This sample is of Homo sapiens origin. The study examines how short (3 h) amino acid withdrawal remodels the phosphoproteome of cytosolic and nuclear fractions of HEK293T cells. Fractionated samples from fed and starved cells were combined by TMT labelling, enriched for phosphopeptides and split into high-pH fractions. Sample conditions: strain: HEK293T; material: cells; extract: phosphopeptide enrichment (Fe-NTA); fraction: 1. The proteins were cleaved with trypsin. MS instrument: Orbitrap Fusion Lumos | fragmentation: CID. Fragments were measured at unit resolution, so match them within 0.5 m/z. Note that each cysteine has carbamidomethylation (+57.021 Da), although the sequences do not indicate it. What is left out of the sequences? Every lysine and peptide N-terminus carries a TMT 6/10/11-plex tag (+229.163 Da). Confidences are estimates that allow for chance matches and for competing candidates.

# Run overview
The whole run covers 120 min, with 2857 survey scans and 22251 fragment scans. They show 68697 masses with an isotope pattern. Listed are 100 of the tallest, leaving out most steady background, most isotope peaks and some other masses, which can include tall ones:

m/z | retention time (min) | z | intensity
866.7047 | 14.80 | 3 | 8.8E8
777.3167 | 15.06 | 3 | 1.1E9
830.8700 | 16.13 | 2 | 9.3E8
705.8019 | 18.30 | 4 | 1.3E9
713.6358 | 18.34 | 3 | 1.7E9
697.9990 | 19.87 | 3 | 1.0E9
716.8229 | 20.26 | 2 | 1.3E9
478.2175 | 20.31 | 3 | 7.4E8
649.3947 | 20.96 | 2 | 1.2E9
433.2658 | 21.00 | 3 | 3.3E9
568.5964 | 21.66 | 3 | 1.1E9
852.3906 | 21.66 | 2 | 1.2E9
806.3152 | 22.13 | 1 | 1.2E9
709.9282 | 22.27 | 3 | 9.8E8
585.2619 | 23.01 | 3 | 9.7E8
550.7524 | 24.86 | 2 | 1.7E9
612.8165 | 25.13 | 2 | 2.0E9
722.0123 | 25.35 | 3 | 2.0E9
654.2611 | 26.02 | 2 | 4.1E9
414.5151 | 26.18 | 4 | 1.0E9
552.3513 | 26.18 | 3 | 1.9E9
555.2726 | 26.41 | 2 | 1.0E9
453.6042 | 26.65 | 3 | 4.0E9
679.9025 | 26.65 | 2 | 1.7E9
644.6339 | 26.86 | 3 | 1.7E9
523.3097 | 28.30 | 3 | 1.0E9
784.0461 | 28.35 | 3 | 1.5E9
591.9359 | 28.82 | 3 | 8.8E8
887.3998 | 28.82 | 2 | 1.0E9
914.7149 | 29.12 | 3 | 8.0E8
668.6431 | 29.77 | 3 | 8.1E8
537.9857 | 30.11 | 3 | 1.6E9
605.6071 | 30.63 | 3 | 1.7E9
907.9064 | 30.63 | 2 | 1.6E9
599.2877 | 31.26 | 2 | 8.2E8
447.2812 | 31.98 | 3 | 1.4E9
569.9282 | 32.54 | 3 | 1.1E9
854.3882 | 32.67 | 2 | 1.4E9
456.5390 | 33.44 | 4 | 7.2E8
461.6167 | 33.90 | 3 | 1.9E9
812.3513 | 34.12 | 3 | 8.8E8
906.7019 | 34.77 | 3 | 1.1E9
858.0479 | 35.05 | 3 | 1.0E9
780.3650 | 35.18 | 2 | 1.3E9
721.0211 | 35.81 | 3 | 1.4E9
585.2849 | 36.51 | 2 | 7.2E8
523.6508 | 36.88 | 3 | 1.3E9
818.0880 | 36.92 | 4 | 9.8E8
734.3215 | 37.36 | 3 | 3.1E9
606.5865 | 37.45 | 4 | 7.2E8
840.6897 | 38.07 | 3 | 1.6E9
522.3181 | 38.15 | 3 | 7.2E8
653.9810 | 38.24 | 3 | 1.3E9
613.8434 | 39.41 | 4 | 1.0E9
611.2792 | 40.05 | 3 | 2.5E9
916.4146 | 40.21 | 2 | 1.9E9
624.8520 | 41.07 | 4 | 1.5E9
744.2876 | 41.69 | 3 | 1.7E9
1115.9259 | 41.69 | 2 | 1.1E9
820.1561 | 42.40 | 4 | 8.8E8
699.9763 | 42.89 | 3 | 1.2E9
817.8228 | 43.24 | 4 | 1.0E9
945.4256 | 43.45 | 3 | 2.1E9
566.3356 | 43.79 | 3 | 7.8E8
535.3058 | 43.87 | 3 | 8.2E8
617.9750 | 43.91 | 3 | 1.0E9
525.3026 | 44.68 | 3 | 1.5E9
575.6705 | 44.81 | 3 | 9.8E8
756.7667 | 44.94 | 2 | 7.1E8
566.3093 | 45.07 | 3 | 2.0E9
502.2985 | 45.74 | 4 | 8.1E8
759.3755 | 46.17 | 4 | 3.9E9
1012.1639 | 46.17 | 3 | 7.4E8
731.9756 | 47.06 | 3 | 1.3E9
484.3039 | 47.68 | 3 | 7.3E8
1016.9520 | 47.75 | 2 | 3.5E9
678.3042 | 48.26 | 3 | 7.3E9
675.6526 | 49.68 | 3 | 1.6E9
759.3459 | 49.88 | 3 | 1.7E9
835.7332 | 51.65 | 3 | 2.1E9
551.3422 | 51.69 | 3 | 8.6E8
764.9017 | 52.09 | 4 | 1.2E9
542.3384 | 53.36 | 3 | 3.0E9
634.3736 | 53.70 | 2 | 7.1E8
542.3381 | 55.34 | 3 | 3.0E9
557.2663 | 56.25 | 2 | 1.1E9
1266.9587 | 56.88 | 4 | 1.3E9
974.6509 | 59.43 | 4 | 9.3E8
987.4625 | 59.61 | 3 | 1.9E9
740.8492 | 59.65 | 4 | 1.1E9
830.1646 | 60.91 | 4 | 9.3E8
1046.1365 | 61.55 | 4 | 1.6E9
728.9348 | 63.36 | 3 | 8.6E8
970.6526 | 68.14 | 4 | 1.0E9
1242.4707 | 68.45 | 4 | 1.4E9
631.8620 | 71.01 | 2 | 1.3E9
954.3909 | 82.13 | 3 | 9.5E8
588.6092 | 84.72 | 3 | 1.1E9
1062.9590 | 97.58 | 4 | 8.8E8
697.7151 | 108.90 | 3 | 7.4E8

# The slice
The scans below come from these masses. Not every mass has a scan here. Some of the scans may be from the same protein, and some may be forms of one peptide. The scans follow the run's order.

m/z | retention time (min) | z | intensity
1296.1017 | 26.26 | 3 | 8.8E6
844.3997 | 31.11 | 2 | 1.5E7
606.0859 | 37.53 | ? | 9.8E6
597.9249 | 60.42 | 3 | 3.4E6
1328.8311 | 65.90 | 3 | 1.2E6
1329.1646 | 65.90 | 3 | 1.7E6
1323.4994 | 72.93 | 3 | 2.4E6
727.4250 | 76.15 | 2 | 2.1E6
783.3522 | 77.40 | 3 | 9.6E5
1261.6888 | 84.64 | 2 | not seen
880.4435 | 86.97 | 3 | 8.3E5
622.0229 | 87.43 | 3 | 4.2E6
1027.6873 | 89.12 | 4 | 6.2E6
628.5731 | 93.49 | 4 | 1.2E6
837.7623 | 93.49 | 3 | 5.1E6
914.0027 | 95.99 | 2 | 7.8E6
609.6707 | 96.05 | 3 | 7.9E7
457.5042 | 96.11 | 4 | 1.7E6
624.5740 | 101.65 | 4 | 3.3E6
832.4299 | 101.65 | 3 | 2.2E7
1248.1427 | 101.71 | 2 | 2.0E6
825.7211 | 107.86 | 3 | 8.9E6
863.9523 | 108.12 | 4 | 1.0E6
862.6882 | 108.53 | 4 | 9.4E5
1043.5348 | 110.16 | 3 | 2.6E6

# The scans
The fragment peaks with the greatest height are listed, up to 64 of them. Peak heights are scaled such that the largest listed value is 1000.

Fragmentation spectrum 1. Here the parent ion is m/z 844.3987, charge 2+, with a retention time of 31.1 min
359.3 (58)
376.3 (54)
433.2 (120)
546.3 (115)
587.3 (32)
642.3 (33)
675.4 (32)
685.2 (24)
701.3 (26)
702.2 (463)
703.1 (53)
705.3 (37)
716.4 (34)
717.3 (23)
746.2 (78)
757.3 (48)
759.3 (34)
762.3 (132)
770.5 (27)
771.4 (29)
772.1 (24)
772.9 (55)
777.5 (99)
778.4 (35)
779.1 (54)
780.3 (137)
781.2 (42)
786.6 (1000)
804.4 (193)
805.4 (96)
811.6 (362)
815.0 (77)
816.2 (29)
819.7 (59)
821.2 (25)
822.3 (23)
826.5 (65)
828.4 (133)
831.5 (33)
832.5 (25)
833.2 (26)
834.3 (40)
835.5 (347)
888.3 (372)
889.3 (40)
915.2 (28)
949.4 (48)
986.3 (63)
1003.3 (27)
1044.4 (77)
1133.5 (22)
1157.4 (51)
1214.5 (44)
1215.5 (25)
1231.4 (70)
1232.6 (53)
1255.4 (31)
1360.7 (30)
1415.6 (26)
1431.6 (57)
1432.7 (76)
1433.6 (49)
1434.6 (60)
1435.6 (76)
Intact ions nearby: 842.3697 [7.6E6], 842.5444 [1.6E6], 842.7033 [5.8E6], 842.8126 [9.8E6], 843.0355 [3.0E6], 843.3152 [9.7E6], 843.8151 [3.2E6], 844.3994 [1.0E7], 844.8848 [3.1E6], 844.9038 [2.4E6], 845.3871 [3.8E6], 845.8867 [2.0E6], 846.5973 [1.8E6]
Peptide: ENNDGS(ph)SEIGK (strong, 95%)
From: Claspin (CLSPN, Q9HAW4)
Annotation:
376.3  y1
433.2  y2
546.3  y3
587.3  b3
675.4  y4
685.2  b4-NH3
702.2  b4
703.1  b4 13C
759.3  b5
762.3  y5
828.4  b6-H3PO4
831.5  y6-H3PO4
835.5  p-H2O 2+
888.3  y7-H3PO4
889.3  y7-H3PO4 13C
915.2  b7-H3PO4
986.3  y7
1003.3  y8-H3PO4
1044.4  b8-H3PO4
1157.4  b9-H3PO4
1214.5  b10-H3PO4
1231.4  y10-H3PO4
1232.6  y10-H3PO4 13C
1255.4  b9

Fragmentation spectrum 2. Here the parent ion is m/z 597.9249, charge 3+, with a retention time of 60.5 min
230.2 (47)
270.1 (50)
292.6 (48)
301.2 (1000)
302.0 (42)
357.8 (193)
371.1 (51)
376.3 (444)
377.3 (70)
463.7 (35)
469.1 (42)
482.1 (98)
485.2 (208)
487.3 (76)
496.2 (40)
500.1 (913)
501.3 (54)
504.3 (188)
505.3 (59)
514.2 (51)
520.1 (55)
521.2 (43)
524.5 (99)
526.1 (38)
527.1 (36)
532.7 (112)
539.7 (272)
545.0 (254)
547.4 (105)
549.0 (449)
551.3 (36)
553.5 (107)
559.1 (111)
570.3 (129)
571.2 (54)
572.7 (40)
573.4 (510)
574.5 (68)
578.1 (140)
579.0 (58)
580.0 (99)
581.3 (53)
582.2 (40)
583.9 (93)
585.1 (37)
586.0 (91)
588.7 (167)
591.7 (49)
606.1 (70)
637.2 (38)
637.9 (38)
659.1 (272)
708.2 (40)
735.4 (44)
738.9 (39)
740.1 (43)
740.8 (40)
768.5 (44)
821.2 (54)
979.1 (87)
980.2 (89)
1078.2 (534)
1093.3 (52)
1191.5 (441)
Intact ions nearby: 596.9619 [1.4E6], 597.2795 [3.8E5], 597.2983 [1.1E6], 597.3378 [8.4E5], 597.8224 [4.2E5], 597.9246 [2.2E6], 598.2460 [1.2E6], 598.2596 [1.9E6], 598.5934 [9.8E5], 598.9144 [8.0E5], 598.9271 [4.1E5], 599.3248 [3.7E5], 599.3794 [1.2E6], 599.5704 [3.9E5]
Peptide: no reliable match

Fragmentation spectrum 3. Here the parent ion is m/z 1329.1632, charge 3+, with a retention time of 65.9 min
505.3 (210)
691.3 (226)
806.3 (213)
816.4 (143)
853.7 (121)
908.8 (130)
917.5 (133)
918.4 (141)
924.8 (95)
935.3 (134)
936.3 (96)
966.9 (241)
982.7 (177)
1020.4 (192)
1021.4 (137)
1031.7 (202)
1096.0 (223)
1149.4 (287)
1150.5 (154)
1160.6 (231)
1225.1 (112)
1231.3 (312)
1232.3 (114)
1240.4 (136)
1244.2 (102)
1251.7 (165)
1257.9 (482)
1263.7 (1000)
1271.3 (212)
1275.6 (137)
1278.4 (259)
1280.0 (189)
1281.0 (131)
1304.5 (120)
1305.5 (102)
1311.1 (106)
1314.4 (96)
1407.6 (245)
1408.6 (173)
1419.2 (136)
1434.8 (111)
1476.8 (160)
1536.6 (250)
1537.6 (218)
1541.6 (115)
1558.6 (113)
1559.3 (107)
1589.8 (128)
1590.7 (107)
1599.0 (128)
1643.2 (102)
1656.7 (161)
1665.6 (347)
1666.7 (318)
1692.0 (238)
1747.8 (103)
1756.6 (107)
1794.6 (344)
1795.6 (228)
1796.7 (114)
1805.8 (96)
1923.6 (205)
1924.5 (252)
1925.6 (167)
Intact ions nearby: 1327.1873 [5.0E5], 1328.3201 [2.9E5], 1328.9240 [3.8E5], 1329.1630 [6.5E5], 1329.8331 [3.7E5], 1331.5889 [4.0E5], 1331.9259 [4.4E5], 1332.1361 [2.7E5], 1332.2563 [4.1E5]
Peptide: LDNEDGFEEEEEEEEEM(ox)T(ph)DES(ph)EEDGEEK picked at isotope +1 (strong, 90%); alternatively LDN(deam)EDGFEEEEEEEEEM(ox)T(ph)DES(ph)EEDGEEK (very weak, 5%)
From: Claspin (CLSPN, Q9HAW4)
Annotation, taking the likeliest candidate:
505.3  y2
691.3  y4
806.3  y5
816.4  b5
918.4  y6-NH3
935.3  y6
936.3  y6 13C
966.9  y13 2+
1020.4  b7
1021.4  b7 13C
1031.7  y14 2+
1096.0  y15 2+
1149.4  b8
1150.5  b8 13C
1160.6  y16 2+
1225.1  y17 2+
1231.3  y8
1232.3  y8 13C
1240.4  y18-H3PO4 2+
1263.7  b19-H3PO4 2+
1278.4  b9
1407.6  b10
1408.6  b10 13C
1476.8  b22-H3PO4 2+
1536.6  b11
1537.6  b11 13C
1558.6  y11-H3PO4
1599.0  b24-H3PO4 2+
1665.6  b12
1666.7  b12 13C
1692.0  b26-H3PO4 2+
1794.6  b13
1795.6  b13 13C
1923.6  b14
1924.5  b14 13C

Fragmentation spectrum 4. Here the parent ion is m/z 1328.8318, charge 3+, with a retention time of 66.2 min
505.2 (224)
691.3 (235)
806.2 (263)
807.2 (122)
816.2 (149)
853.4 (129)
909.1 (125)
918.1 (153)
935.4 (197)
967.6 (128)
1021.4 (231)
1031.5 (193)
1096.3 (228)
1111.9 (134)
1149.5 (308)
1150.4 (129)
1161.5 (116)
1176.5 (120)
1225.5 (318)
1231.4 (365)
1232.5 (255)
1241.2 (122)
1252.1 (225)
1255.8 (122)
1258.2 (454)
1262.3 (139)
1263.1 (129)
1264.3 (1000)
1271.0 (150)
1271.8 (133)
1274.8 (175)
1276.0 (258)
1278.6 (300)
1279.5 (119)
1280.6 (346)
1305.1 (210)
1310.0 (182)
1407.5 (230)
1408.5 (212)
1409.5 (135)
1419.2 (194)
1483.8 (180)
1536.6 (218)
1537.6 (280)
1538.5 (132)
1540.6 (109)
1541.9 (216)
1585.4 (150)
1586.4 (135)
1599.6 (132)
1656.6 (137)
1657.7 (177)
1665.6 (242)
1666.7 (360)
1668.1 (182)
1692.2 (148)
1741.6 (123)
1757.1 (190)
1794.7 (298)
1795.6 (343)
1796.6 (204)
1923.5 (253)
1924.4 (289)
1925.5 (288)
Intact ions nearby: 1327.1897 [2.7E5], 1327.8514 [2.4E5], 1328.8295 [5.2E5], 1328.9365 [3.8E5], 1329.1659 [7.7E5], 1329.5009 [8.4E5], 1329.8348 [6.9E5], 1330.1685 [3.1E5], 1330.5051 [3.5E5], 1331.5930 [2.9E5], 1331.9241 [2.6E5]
Peptide: LDNEDGFEEEEEEEEEM(ox)T(ph)DES(ph)EEDGEEK (very strong, 99%)
From: Claspin (CLSPN, Q9HAW4)
Annotation:
505.2  y2
691.3  y4
806.2  y5
807.2  y5 13C
816.2  b5
853.4  y12-H3PO4 2+
935.4  y6
1031.5  y14 2+
1096.3  y15 2+
1149.5  b8
1150.4  b8 13C
1231.4  y8
1232.5  y8 13C
1264.3  b19-H3PO4 2+
1278.6  b9
1279.5  b9 13C
1280.6  y18-H2O 2+
1305.1  y19-H3PO4 2+
1407.5  b10
1408.5  b10 13C
1536.6  b11
1585.4  y23 2+
1656.6  y11
1665.6  b12
1794.7  b13
1795.6  b13 13C

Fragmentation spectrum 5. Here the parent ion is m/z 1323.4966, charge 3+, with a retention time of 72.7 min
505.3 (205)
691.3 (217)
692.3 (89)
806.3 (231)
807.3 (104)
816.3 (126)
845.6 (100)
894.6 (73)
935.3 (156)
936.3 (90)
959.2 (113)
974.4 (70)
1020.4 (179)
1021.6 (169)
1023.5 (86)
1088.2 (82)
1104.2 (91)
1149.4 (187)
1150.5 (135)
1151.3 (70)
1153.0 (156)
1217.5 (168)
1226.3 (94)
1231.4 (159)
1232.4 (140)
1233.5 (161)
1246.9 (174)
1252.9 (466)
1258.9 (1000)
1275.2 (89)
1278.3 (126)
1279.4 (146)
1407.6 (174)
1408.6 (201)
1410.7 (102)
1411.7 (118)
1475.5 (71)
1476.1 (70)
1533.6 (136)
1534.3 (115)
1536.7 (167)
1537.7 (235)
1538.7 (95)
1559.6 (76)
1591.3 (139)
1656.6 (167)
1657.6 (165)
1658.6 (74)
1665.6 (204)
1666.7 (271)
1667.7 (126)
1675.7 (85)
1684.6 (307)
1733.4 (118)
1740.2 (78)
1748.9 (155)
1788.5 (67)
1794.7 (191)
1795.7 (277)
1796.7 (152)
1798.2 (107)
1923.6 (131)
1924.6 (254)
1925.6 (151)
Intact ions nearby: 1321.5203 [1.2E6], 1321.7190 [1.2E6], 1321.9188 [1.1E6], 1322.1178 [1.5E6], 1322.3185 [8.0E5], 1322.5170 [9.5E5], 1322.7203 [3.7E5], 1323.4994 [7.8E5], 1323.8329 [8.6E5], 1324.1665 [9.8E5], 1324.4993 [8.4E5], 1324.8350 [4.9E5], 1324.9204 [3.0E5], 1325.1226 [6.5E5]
Against scan 4, this peptide measures about 16.01 Da lighter. Shared peaks include scan 4's b12, b13, y2, y4, y5, y6, y8 and y11. Shifted by that mass, divided by the ion's charge: scan 4's y14 2+ to 1023.5, y15 2+ to 1088.2.
Peptide: LDNEDGFEEEEEEEEEMT(ph)DES(ph)EEDGEEK (very strong, 99%)
From: Claspin (CLSPN, Q9HAW4)
Annotation:
505.3  y2
691.3  y4
692.3  y4 13C
806.3  y5
807.3  y5 13C
816.3  b5
894.6  y12 2+
935.3  y6
936.3  y6 13C
974.4  y14-H3PO4 2+
1020.4  b7
1023.5  y14 2+
1088.2  y15 2+
1149.4  b8
1150.5  b8 13C
1231.4  y8
1232.4  y8 13C
1407.6  b10
1410.7  y20 2+
1475.5  y10
1536.7  b11
1656.6  y11
1657.6  y11 13C
1665.6  b12
1794.7  b13
1923.6  b14

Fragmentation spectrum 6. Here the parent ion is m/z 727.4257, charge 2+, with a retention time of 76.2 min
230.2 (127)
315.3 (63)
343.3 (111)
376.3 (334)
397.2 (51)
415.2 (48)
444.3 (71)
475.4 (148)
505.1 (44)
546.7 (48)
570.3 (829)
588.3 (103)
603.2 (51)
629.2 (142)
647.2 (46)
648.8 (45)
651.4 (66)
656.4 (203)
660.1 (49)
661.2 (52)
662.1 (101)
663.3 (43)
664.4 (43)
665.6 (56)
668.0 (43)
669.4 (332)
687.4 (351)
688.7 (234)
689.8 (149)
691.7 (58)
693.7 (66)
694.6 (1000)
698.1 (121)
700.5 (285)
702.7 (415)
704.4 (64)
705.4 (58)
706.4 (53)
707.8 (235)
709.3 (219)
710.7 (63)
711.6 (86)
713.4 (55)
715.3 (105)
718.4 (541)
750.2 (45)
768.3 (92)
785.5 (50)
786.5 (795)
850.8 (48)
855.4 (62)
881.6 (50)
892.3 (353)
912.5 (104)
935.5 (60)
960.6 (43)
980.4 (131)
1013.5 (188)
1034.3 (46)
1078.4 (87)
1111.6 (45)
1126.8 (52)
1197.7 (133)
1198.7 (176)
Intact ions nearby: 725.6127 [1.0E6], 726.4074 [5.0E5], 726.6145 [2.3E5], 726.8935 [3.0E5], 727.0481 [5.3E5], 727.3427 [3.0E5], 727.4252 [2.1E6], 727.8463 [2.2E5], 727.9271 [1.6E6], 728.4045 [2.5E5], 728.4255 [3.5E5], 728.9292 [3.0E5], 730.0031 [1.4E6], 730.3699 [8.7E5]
Peptide: ITGS(ph)PTLVK (very strong, 99%)
From: Forkhead box protein P2 (FOXP2, O15409)
Annotation:
315.3  a1
343.3  b1
376.3  y1
444.3  b2
475.4  y2
570.3  b4-H3PO4
588.3  y3
718.4  p-H2O 2+
786.5  y5
855.4  y6-H3PO4
881.6  b7-H3PO4
912.5  y7-H3PO4
935.5  y6-H2O
1013.5  y8-H3PO4
1111.6  y8

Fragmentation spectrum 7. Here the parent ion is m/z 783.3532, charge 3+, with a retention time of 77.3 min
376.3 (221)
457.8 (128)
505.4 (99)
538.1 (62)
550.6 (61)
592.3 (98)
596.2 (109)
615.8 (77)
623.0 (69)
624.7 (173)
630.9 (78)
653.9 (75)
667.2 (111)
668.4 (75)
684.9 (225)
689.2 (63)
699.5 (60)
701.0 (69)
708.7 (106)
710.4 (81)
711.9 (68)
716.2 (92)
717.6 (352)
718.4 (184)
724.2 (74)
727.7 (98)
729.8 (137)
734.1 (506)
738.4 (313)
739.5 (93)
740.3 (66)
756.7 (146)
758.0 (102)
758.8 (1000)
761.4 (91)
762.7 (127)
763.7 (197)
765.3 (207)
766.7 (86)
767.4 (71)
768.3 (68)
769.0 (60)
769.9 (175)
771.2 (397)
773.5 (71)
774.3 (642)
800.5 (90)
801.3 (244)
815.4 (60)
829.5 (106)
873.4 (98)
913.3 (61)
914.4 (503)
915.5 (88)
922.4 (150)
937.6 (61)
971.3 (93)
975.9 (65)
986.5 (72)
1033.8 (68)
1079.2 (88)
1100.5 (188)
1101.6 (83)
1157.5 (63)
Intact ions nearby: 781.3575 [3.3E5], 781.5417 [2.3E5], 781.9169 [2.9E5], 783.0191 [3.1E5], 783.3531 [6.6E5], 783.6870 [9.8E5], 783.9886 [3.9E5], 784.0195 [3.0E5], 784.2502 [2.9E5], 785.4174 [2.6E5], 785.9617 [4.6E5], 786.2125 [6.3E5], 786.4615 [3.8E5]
Peptide: EVDDILGEGSDDS(ph)DSEK (moderate, 65%); alternatively EVDDILGEGS(ph)DDSDSEK (very weak, 20%); alternatively EVDDILGEGSDDSDS(ph)EK (very weak, 15%)
From: RNA polymerase II subunit A C-terminal domain phosphatase (CTDP1, Q9Y5B0)
Annotation, taking the likeliest candidate:
376.3  y1
505.4  y2
592.3  y3
596.2  y8 2+
615.8  y9-H2O 2+
623.0  b10 2+
624.7  y9 2+
689.2  y10 2+
708.7  y11-H2O 2+
717.6  y11 2+
765.3  y12-H2O 2+
774.3  y12 2+
801.3  b5
873.4  b15-H3PO4 2+
913.3  b15-H2O 2+
914.4  b6
915.5  b6 13C
922.4  b15 2+
971.3  y6-H2O
986.5  y16-H2O 2+
1100.5  b8
1101.6  b8 13C
1157.5  b9

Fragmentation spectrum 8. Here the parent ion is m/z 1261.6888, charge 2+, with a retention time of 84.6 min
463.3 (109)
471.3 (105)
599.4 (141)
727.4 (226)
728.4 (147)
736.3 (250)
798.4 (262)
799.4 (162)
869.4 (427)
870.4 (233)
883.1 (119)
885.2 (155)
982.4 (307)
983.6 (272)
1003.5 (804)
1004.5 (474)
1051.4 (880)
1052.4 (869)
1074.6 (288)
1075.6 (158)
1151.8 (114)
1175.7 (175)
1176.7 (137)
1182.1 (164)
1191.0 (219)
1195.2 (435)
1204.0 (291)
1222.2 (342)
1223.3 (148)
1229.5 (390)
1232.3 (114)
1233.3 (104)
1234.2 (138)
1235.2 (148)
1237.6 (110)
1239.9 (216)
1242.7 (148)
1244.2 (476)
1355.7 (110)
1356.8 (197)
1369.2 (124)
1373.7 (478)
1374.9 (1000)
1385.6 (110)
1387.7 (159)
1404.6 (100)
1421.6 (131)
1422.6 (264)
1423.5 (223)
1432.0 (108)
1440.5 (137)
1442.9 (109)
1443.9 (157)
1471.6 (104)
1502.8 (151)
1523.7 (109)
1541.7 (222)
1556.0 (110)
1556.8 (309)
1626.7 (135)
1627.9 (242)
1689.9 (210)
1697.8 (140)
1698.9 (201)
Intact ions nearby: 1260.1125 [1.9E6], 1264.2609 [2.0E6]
Peptide: LQQQAALS(ph)PTTAPAVSSVSK (very strong, 98%)
From: Transcriptional repressor p66-beta (GATAD2B, Q8WXI9)
Annotation:
463.3  y2
471.3  b2
599.4  b3
727.4  b4
736.3  y5
798.4  b5
799.4  b5 13C
869.4  b6
870.4  b6 13C
982.4  b7
1003.5  y8
1004.5  y8 13C
1051.4  b8-H3PO4
1074.6  y9
1075.6  y9 13C
1175.7  y10
1176.7  y10 13C
1229.5  b9-NH3
1355.7  y12-H2O
1373.7  y12
1421.6  b12-H3PO4
1523.7  y13-NH3
1556.0  y14-H3PO4

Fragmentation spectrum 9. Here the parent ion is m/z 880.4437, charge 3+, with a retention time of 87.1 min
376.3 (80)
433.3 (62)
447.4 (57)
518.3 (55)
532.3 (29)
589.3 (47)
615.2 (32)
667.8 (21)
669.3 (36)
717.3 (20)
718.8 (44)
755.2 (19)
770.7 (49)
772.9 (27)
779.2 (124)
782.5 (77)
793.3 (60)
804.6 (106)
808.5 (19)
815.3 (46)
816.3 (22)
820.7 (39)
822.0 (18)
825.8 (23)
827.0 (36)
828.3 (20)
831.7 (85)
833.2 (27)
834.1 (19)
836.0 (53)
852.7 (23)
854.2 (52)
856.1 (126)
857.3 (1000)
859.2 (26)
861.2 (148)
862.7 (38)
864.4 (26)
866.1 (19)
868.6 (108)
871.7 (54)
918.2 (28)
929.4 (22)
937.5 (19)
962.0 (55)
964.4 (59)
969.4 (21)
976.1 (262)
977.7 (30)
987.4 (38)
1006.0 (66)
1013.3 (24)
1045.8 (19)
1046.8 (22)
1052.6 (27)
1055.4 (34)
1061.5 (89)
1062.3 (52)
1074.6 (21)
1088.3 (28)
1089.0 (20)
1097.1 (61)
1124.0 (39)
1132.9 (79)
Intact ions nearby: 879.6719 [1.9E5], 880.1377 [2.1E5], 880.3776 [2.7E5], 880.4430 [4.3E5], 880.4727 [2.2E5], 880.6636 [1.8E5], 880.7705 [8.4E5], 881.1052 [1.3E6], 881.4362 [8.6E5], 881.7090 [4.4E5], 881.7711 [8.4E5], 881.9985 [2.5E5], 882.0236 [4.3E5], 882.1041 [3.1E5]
Peptide: VSS(ph)PLPSPSAMTDAANSQAAAK (weak, 55%); alternatively VSSPLPS(ph)PSAMTDAANSQAAAK (very weak, 20%); alternatively VS(ph)SPLPSPSAMTDAANSQAAAK (very weak, 10%)
From: Transcriptional repressor p66-beta (GATAD2B, Q8WXI9)
Annotation, taking the likeliest candidate:
376.3  y1
447.4  y2
518.3  y3
589.3  y4
804.6  y6
831.7  y15 2+
861.2  b15 2+
962.0  b17 2+
1061.5  b19 2+
1074.6  b8
1097.1  b20 2+

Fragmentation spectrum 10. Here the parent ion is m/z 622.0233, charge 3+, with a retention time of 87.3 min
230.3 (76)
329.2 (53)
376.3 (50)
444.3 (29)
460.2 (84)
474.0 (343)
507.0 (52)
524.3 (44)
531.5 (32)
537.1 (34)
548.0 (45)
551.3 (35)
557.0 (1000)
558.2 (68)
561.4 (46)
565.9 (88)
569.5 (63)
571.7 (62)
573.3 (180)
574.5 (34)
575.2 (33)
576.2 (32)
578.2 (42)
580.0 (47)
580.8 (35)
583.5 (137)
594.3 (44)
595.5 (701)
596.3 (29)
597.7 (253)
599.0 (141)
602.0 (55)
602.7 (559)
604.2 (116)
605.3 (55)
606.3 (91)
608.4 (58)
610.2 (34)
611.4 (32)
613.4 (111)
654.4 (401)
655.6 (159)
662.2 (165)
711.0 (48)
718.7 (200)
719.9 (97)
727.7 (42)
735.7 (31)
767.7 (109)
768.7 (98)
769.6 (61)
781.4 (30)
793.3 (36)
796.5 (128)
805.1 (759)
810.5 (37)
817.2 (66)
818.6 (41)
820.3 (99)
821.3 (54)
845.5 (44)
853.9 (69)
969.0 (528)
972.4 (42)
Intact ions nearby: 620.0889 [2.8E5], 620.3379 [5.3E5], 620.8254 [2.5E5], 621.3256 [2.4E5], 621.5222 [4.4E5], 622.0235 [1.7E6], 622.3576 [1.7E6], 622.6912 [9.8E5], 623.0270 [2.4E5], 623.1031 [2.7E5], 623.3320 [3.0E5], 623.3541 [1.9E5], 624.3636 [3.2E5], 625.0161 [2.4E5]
Peptide: VMEKPS(ph)PLLVGR (very strong, 99%)
From: Ras GTPase-activating protein-binding protein 1 (G3BP1, Q13283) (or a close relative)
Annotation:
329.2  b1
444.3  y4
460.2  b2
474.0  b4 2+
557.0  b6-H3PO4 2+
606.3  b6 2+
654.4  y6 or b7 2+
662.2  b8-H3PO4 2+
711.0  b8 2+
718.7  b9-H3PO4 2+
796.5  b11-H3PO4 2+
820.3  y8-H3PO4
845.5  b11 2+

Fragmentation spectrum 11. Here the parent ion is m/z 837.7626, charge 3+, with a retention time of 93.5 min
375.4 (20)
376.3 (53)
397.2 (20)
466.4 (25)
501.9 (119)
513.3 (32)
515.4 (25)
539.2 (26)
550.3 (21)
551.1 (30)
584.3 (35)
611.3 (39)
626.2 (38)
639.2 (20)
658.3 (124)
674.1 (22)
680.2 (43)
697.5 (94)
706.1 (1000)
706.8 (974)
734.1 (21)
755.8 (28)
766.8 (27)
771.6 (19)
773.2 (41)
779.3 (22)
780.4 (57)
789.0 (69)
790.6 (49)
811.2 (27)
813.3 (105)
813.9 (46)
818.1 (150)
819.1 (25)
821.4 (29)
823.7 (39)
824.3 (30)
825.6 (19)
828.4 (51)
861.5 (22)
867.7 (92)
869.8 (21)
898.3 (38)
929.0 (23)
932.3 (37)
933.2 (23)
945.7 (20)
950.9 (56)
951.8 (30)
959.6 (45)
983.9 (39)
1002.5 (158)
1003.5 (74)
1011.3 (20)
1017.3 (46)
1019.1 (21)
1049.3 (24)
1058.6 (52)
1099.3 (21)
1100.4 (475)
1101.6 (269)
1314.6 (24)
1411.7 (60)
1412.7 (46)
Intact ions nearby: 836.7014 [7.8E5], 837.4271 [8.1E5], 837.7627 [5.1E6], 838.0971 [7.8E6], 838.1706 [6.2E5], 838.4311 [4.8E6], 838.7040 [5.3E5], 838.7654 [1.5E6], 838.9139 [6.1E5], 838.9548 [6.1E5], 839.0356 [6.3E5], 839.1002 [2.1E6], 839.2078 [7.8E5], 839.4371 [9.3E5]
Peptide: QGPVS(ph)PGPAPPPSFIM(ox)SYK (very strong, 99%)
From: Lysine-specific demethylase 5A (KDM5A, P29375)
Annotation:
376.3  y1
397.2  b2-H2O
501.9  b9-H3PO4 2+
539.2  y2
550.3  b10-H3PO4 2+
611.3  b4
626.2  y3
658.3  y9 2+
697.5  y10-H2O 2+
706.1  y10 2+
790.6  y12 2+
813.3  b14 2+
867.7  y14 2+
932.3  b7
933.2  b7 13C
950.9  y15 2+
1002.5  b9-H3PO4
1003.5  b9-H3PO4 13C
1100.4  b9
1101.6  b9 13C
1314.6  y9
1411.7  y10
1412.7  y10 13C

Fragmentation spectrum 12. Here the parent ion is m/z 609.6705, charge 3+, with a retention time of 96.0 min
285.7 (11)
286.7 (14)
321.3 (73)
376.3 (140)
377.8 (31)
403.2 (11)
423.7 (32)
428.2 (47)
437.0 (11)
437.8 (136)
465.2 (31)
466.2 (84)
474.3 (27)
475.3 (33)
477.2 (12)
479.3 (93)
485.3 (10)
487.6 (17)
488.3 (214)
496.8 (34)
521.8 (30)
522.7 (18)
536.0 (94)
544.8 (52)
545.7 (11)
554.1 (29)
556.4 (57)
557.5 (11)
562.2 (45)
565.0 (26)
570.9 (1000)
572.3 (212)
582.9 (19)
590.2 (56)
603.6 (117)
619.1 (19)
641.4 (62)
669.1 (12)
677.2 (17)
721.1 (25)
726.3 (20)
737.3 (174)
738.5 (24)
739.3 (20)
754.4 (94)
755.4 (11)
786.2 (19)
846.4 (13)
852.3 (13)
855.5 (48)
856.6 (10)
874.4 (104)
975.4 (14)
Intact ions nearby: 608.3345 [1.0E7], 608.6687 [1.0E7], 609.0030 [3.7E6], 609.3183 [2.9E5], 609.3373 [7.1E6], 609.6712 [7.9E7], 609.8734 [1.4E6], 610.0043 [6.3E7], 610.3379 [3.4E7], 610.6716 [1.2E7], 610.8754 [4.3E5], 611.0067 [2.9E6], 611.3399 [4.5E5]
Peptide: NFVFHTLS(ph)PVK (very strong, 99%)
From: Claspin (CLSPN, Q9HAW4)
Annotation:
321.3  y4-H3PO4 2+
376.3  y1
377.8  y5-H3PO4 2+
428.2  y6-H3PO4 2+
437.8  b5 2+
474.3  b2-NH3
475.3  y2
479.3  b6-H2O 2+
488.3  b6 2+
496.8  y7-H3PO4 2+
536.0  b7-H2O 2+
544.8  b7 2+
572.3  y3
590.2  b3
603.6  p-H2O 3+
641.4  y4-H3PO4
726.3  b10 2+
737.3  b4
738.5  b4 13C
754.4  y5-H3PO4
755.4  y5-H3PO4 13C
855.5  y6-H3PO4
856.6  y6-H3PO4 13C
874.4  b5

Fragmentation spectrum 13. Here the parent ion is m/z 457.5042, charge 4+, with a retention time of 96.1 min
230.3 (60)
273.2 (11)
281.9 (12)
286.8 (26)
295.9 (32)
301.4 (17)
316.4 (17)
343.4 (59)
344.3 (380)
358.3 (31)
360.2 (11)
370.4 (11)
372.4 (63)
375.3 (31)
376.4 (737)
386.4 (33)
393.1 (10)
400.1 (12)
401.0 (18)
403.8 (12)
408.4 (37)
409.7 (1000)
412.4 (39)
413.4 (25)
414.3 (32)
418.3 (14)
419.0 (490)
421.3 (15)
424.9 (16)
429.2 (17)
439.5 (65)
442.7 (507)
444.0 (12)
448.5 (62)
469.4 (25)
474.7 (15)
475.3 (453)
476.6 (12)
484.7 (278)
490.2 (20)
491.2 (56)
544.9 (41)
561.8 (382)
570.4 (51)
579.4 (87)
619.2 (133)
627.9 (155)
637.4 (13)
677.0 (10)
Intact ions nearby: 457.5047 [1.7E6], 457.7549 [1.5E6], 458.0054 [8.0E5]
The same neutral mass as scan 12, at another charge and at about the same time. The peaks in common include scan 12's b7 2+, y1 and y2.
Peptide: NFVFHTLS(ph)PVK (strong, 95%)
From: Claspin (CLSPN, Q9HAW4)
Annotation:
344.3  b1
376.4  y1
475.3  y2
491.2  b2
544.9  b7 2+
570.4  y8-H3PO4 2+
579.4  b8-H3PO4 2+
619.2  y8 2+ or b8-H2O 2+
627.9  b9-H3PO4 2+

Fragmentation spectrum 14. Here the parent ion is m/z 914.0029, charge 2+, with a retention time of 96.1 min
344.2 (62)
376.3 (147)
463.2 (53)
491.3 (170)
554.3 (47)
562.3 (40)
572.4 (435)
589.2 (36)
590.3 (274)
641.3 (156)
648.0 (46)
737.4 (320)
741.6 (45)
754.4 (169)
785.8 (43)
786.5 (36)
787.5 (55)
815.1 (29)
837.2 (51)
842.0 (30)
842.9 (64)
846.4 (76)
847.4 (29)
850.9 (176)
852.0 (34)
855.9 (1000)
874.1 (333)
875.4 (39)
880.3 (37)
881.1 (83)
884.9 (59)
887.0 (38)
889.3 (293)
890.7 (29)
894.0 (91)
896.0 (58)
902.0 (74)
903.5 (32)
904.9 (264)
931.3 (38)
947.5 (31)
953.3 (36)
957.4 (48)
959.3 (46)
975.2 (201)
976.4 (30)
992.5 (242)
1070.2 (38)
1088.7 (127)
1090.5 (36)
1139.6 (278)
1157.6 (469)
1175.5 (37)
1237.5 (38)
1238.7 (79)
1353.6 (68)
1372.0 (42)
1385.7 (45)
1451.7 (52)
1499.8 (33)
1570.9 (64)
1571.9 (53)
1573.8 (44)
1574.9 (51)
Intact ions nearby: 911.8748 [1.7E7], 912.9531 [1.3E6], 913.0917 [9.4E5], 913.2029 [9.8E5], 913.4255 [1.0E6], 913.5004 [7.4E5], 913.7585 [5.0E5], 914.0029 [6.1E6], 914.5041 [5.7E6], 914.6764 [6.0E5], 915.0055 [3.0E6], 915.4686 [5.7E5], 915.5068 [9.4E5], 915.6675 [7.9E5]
The same neutral mass as scan 12, in a different charge state and at about the same time. The peaks in common include that scan's b3, b4, y1 and y3.
Peptide: NFVFHTLS(ph)PVK (very strong, 99%)
From: Claspin (CLSPN, Q9HAW4)
Annotation:
344.2  b1
376.3  y1
463.2  a2
491.3  b2
554.3  y3-H2O
562.3  a3
572.4  y3
590.3  b3
641.3  y4-H3PO4
737.4  b4
754.4  y5-H3PO4
846.4  a5
904.9  p-H2O 2+
947.5  a6
953.3  y6
957.4  b6-H2O
992.5  y7-H3PO4
1088.7  b7
1090.5  y7
1139.6  y8-H3PO4
1157.6  b8-H3PO4
1353.6  b10-H3PO4
1385.7  y10-H3PO4
1451.7  b10

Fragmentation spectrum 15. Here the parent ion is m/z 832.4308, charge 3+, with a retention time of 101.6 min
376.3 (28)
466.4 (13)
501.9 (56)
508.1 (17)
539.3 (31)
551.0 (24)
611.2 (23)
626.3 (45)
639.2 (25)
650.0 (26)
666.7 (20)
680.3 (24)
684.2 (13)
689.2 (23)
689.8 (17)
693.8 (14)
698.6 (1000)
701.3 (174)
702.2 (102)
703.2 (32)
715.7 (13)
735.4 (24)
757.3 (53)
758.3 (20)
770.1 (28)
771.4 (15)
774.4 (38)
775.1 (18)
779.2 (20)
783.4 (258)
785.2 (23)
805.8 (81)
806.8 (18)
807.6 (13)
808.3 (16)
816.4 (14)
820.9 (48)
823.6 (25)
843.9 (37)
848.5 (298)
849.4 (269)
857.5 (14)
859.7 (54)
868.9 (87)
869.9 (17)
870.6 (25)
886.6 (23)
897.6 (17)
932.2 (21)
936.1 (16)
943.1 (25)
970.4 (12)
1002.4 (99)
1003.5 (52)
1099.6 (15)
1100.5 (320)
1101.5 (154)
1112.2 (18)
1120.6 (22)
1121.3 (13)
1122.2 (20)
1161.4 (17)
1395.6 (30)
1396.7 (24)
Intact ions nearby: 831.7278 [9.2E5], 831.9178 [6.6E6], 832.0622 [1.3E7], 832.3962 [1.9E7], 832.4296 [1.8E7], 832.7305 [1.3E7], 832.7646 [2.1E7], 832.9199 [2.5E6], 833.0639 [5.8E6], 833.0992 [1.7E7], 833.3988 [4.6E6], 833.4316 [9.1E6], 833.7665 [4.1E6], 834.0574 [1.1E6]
Relative to scan 11, the neutral mass is about 16.00 Da lighter. The peaks in common include scan 11's b4, b9, y1, y2 and y3. Shifted by that mass, divided by the ion's charge: that scan's y9 2+ to 650.0, y10 to 1395.6, y10 2+ to 698.6, y14 2+ to 859.7, y15 2+ to 943.1.
Peptide: QGPVS(ph)PGPAPPPSFIMSYK (very strong, 99%)
From: Lysine-specific demethylase 5A (KDM5A, P29375)
Annotation:
376.3  y1
501.9  b9-H3PO4 2+
539.3  y2
611.2  b4
626.3  y3
650.0  y9 2+
680.3  b5-H3PO4
698.6  y10 2+
757.3  y4
758.3  y4 13C
820.9  b15-H3PO4 2+
859.7  y14 2+
870.6  y5
886.6  b16-H3PO4 2+
943.1  y15 2+
1002.4  b9-H3PO4
1003.5  b9-H3PO4 13C
1099.6  b10-H3PO4
1100.5  b9
1101.5  b9 13C
1395.6  y10
1396.7  y10 13C

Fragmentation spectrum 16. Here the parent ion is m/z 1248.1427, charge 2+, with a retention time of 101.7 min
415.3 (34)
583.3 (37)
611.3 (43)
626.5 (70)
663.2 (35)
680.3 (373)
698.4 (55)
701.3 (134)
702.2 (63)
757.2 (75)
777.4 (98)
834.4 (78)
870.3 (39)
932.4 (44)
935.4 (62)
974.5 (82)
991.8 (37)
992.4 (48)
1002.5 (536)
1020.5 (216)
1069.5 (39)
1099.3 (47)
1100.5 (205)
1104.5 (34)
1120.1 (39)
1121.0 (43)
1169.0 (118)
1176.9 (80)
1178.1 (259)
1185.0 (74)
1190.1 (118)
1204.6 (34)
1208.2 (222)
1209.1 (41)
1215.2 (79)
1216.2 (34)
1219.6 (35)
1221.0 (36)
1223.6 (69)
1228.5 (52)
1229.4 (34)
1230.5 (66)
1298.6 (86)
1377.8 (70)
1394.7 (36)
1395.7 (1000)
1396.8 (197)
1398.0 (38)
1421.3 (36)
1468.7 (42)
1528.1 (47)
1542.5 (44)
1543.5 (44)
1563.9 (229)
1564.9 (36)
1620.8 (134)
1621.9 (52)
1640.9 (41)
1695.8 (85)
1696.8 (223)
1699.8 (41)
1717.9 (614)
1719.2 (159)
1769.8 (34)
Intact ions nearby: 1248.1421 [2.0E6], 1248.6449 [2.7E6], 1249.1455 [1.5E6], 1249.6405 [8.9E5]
Same neutral mass as scan 15, in a different charge state and at about the same time. The peaks in common include that scan's b4, b9, y3, y4, y5, y10 and y10 2+.
Peptide: QGPVS(ph)PGPAPPPSFIMSYK (very strong, 99%)
From: Lysine-specific demethylase 5A (KDM5A, P29375)
Annotation:
415.3  b2
583.3  a4
611.3  b4
626.5  y3
680.3  b5-H3PO4
698.4  y10 2+
757.2  y4
777.4  b6-H3PO4
834.4  b7-H3PO4
870.3  y5
932.4  b7
1002.5  b9-H3PO4
1020.5  y18-H3PO4 2+
1069.5  y18 2+
1100.5  b9
1104.5  y7
1298.6  y9
1377.8  y10-H2O
1395.7  y10
1396.8  y10 13C
1563.9  y12
1564.9  y12 13C
1620.8  y13
1621.9  y13 13C
1640.9  b15-H3PO4
1699.8  y14-H2O
1717.9  y14

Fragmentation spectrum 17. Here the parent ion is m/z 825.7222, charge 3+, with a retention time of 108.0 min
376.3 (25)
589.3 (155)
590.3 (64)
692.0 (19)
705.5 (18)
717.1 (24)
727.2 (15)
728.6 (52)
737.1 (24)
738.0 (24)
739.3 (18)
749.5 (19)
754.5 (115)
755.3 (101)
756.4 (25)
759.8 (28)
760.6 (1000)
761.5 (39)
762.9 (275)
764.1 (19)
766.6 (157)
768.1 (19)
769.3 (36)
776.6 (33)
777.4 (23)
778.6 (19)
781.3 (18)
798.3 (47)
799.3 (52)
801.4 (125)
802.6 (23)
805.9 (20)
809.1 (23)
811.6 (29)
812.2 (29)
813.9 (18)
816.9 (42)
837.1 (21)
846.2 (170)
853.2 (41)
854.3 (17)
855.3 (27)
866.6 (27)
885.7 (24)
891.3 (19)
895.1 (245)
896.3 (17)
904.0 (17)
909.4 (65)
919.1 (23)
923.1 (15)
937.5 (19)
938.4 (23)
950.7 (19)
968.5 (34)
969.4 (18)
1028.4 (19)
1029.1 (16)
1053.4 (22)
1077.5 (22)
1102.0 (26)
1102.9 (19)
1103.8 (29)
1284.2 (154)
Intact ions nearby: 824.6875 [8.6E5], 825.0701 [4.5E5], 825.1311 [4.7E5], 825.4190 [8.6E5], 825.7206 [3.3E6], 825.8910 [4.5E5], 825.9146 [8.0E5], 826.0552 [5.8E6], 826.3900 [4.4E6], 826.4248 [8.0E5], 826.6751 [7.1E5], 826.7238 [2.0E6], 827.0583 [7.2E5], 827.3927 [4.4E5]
Peptide: GTSFFPTAGGFRS(ph)PS(ph)PGLFR (moderate, 75%)
From: Claspin (CLSPN, Q9HAW4), if the peptide is right
Annotation:
589.3  y5
590.3  y5 13C
728.6  b12 2+
754.5  y13 2+
762.9  b13-H3PO4 2+
769.3  b5
811.6  b14-H3PO4 2+
866.6  b6
895.1  b15-H3PO4 2+
1102.0  b19-H3PO4 2+

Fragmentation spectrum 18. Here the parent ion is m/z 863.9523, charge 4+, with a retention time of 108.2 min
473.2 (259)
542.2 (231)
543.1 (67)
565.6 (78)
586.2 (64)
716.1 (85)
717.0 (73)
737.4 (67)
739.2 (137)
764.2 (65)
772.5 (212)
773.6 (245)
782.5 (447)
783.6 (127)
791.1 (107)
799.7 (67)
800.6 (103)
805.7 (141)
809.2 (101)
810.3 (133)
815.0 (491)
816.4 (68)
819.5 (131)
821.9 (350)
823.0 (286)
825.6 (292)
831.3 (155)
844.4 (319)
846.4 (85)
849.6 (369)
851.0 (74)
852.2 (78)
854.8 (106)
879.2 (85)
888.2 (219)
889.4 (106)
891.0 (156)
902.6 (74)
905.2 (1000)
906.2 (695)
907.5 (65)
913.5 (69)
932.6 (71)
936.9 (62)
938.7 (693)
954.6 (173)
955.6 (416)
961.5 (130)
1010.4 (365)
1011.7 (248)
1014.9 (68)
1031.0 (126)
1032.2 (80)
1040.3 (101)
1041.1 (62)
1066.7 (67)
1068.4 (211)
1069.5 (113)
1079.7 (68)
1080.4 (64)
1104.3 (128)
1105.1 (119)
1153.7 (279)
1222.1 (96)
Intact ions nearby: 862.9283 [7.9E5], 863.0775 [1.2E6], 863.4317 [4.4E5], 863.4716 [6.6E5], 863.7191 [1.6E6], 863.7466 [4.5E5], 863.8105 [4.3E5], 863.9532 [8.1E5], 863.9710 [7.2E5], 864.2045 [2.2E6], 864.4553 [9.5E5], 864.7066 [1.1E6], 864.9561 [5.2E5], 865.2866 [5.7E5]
Peptide: ENS(ph)PAAFPDREGVPPTALFHPMPVLPK (moderate, 80%); alternatively ENSPAAFPDREGVPPT(ph)ALFHPMPVLPK (very weak, 10%)
From: RNA polymerase II subunit A C-terminal domain phosphatase (CTDP1, Q9Y5B0)
Annotation, taking the likeliest candidate:
473.2  y2 or b2
542.2  b3-H3PO4
543.1  b3-H3PO4 13C
737.4  b4
739.2  y18 3+
782.5  y5
783.6  y5 13C
815.0  b20 3+ or b21-H3PO4 3+
831.3  b13-H2O 2+
913.5  y6
936.9  y15 2+
938.7  y24 3+
1010.4  y7
1031.0  b18-H3PO4 2+
1153.7  b19 2+
1222.1  b20 2+

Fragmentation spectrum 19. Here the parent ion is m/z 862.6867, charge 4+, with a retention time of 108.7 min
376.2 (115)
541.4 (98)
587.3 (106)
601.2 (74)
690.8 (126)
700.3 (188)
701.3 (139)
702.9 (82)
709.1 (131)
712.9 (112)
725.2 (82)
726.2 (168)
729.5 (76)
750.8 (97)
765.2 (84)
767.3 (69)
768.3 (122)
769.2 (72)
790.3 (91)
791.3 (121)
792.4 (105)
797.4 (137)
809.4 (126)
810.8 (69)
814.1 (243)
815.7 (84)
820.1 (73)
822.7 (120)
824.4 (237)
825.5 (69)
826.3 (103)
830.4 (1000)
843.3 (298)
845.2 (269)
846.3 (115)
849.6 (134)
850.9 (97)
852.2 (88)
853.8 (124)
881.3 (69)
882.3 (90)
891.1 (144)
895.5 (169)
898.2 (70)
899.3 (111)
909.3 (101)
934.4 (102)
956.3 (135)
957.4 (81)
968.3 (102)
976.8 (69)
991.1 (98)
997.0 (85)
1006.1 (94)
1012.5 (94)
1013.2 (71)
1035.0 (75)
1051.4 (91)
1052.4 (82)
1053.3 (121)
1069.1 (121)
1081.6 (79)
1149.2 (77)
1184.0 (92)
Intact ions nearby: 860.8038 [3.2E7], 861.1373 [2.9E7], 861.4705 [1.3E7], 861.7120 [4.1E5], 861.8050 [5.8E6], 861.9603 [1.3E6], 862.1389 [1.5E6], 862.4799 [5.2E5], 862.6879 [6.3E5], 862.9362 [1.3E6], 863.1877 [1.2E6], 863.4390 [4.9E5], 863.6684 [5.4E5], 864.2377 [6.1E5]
Peptide: none found

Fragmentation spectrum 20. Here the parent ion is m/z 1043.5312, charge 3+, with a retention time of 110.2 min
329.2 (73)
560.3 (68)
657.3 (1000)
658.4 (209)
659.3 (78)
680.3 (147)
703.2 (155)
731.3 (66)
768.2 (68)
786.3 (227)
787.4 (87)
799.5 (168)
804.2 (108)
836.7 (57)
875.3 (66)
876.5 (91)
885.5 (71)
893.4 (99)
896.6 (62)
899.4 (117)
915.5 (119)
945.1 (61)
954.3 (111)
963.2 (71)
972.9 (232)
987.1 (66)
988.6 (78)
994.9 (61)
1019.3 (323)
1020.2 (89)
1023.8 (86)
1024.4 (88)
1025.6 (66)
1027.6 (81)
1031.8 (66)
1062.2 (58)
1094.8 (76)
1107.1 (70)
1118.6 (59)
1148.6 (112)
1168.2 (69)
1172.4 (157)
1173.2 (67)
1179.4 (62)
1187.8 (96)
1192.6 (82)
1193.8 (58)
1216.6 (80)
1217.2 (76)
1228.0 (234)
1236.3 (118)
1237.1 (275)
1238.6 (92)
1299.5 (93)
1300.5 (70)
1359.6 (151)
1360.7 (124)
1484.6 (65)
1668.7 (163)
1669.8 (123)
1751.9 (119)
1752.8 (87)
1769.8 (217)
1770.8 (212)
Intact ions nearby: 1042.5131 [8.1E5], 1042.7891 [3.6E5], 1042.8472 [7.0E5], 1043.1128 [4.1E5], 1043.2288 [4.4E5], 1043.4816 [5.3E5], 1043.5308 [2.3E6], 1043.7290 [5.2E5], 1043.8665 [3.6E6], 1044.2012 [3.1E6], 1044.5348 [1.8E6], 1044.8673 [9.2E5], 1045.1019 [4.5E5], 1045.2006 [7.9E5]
Peptide: GAMVASFS(ph)PAAGQLATPESFIEPPSK (strong, 85%)
From: mRNA-decapping enzyme 1A (DCP1A, Q9NPI6)
Annotation:
329.2  y4 2+
560.3  y3
657.3  y4
658.4  y4 13C
680.3  y10 2+
731.3  y11 2+
786.3  y5
787.4  y5 13C
799.5  b14 2+
875.3  b7-H2O
876.5  b16-H2O 2+
893.4  b7
899.4  y6
915.5  y15 2+
1118.6  y19 2+
1172.4  b21 2+
1187.8  b22-H3PO4 2+
1192.6  y20 2+
1228.0  b22-H2O 2+ or b22-NH3 2+
1299.5  b11
1300.5  b11 13C
1359.6  y10
1360.7  y10 13C
1484.6  b13
1668.7  b15
1669.8  b15 13C
1769.8  b16
1770.8  b16 13C

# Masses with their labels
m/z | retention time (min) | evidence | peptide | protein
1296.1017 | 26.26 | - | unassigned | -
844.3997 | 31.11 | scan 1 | ENNDGS(ph)SEIGK | CLSPN
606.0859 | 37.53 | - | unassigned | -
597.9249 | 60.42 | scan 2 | unassigned | -
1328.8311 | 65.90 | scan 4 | LDNEDGFEEEEEEEEEM(ox)T(ph)DES(ph)EEDGEEK | CLSPN
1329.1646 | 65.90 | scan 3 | LDNEDGFEEEEEEEEEM(ox)T(ph)DES(ph)EEDGEEK picked at isotope +1 | CLSPN
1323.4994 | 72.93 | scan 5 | LDNEDGFEEEEEEEEEMT(ph)DES(ph)EEDGEEK | CLSPN
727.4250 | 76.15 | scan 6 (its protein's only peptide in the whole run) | ITGS(ph)PTLVK | FOXP2 (rests on one peptide)
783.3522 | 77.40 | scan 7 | EVDDILGEGSDDS(ph)DSEK (site uncertain) | CTDP1
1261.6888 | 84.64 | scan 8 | LQQQAALS(ph)PTTAPAVSSVSK | GATAD2B
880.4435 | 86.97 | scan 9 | VSS(ph)PLPSPSAMTDAANSQAAAK (site uncertain) | GATAD2B
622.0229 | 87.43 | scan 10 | VMEKPS(ph)PLLVGR | G3BP1 (or a close relative)
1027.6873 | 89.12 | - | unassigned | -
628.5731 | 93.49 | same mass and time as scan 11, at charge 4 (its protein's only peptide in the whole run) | QGPVS(ph)PGPAPPPSFIM(ox)SYK | KDM5A (rests on one peptide)
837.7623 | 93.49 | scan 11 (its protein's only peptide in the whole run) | QGPVS(ph)PGPAPPPSFIM(ox)SYK | KDM5A (rests on one peptide)
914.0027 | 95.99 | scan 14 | NFVFHTLS(ph)PVK | CLSPN
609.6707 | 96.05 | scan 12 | NFVFHTLS(ph)PVK | CLSPN
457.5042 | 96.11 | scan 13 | NFVFHTLS(ph)PVK | CLSPN
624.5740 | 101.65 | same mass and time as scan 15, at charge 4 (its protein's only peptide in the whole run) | QGPVS(ph)PGPAPPPSFIMSYK | KDM5A (rests on one peptide)
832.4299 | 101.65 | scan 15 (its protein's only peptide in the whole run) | QGPVS(ph)PGPAPPPSFIMSYK | KDM5A (rests on one peptide)
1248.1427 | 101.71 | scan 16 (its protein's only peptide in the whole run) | QGPVS(ph)PGPAPPPSFIMSYK | KDM5A (rests on one peptide)
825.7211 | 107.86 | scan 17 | GTSFFPTAGGFRS(ph)PS(ph)PGLFR (uncertain) | CLSPN, if the peptide is right
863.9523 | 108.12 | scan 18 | ENS(ph)PAAFPDREGVPPTALFHPMPVLPK (site uncertain) | CTDP1
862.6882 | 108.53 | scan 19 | unassigned | -
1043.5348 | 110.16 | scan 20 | GAMVASFS(ph)PAAGQLATPESFIEPPSK | DCP1A

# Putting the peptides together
- Scans 1, 3, 4, 5, 12, 13 and 14: 3 peptides of Claspin (CLSPN, Q9HAW4). These scans cover residues 622-649, 698-708 and 1282-1292 of its 1339 residues. Scan 17 may belong here too.
- Scans 7 and 18: 2 peptides of RNA polymerase II subunit A C-terminal domain phosphatase (CTDP1, Q9Y5B0). These scans cover residues 738-764 and 860-876 of its 961 residues.
- Scans 8 and 9: 2 peptides of Transcriptional repressor p66-beta (GATAD2B, Q8WXI9). These scans cover residues 332-353 and 479-498 of its 593 residues.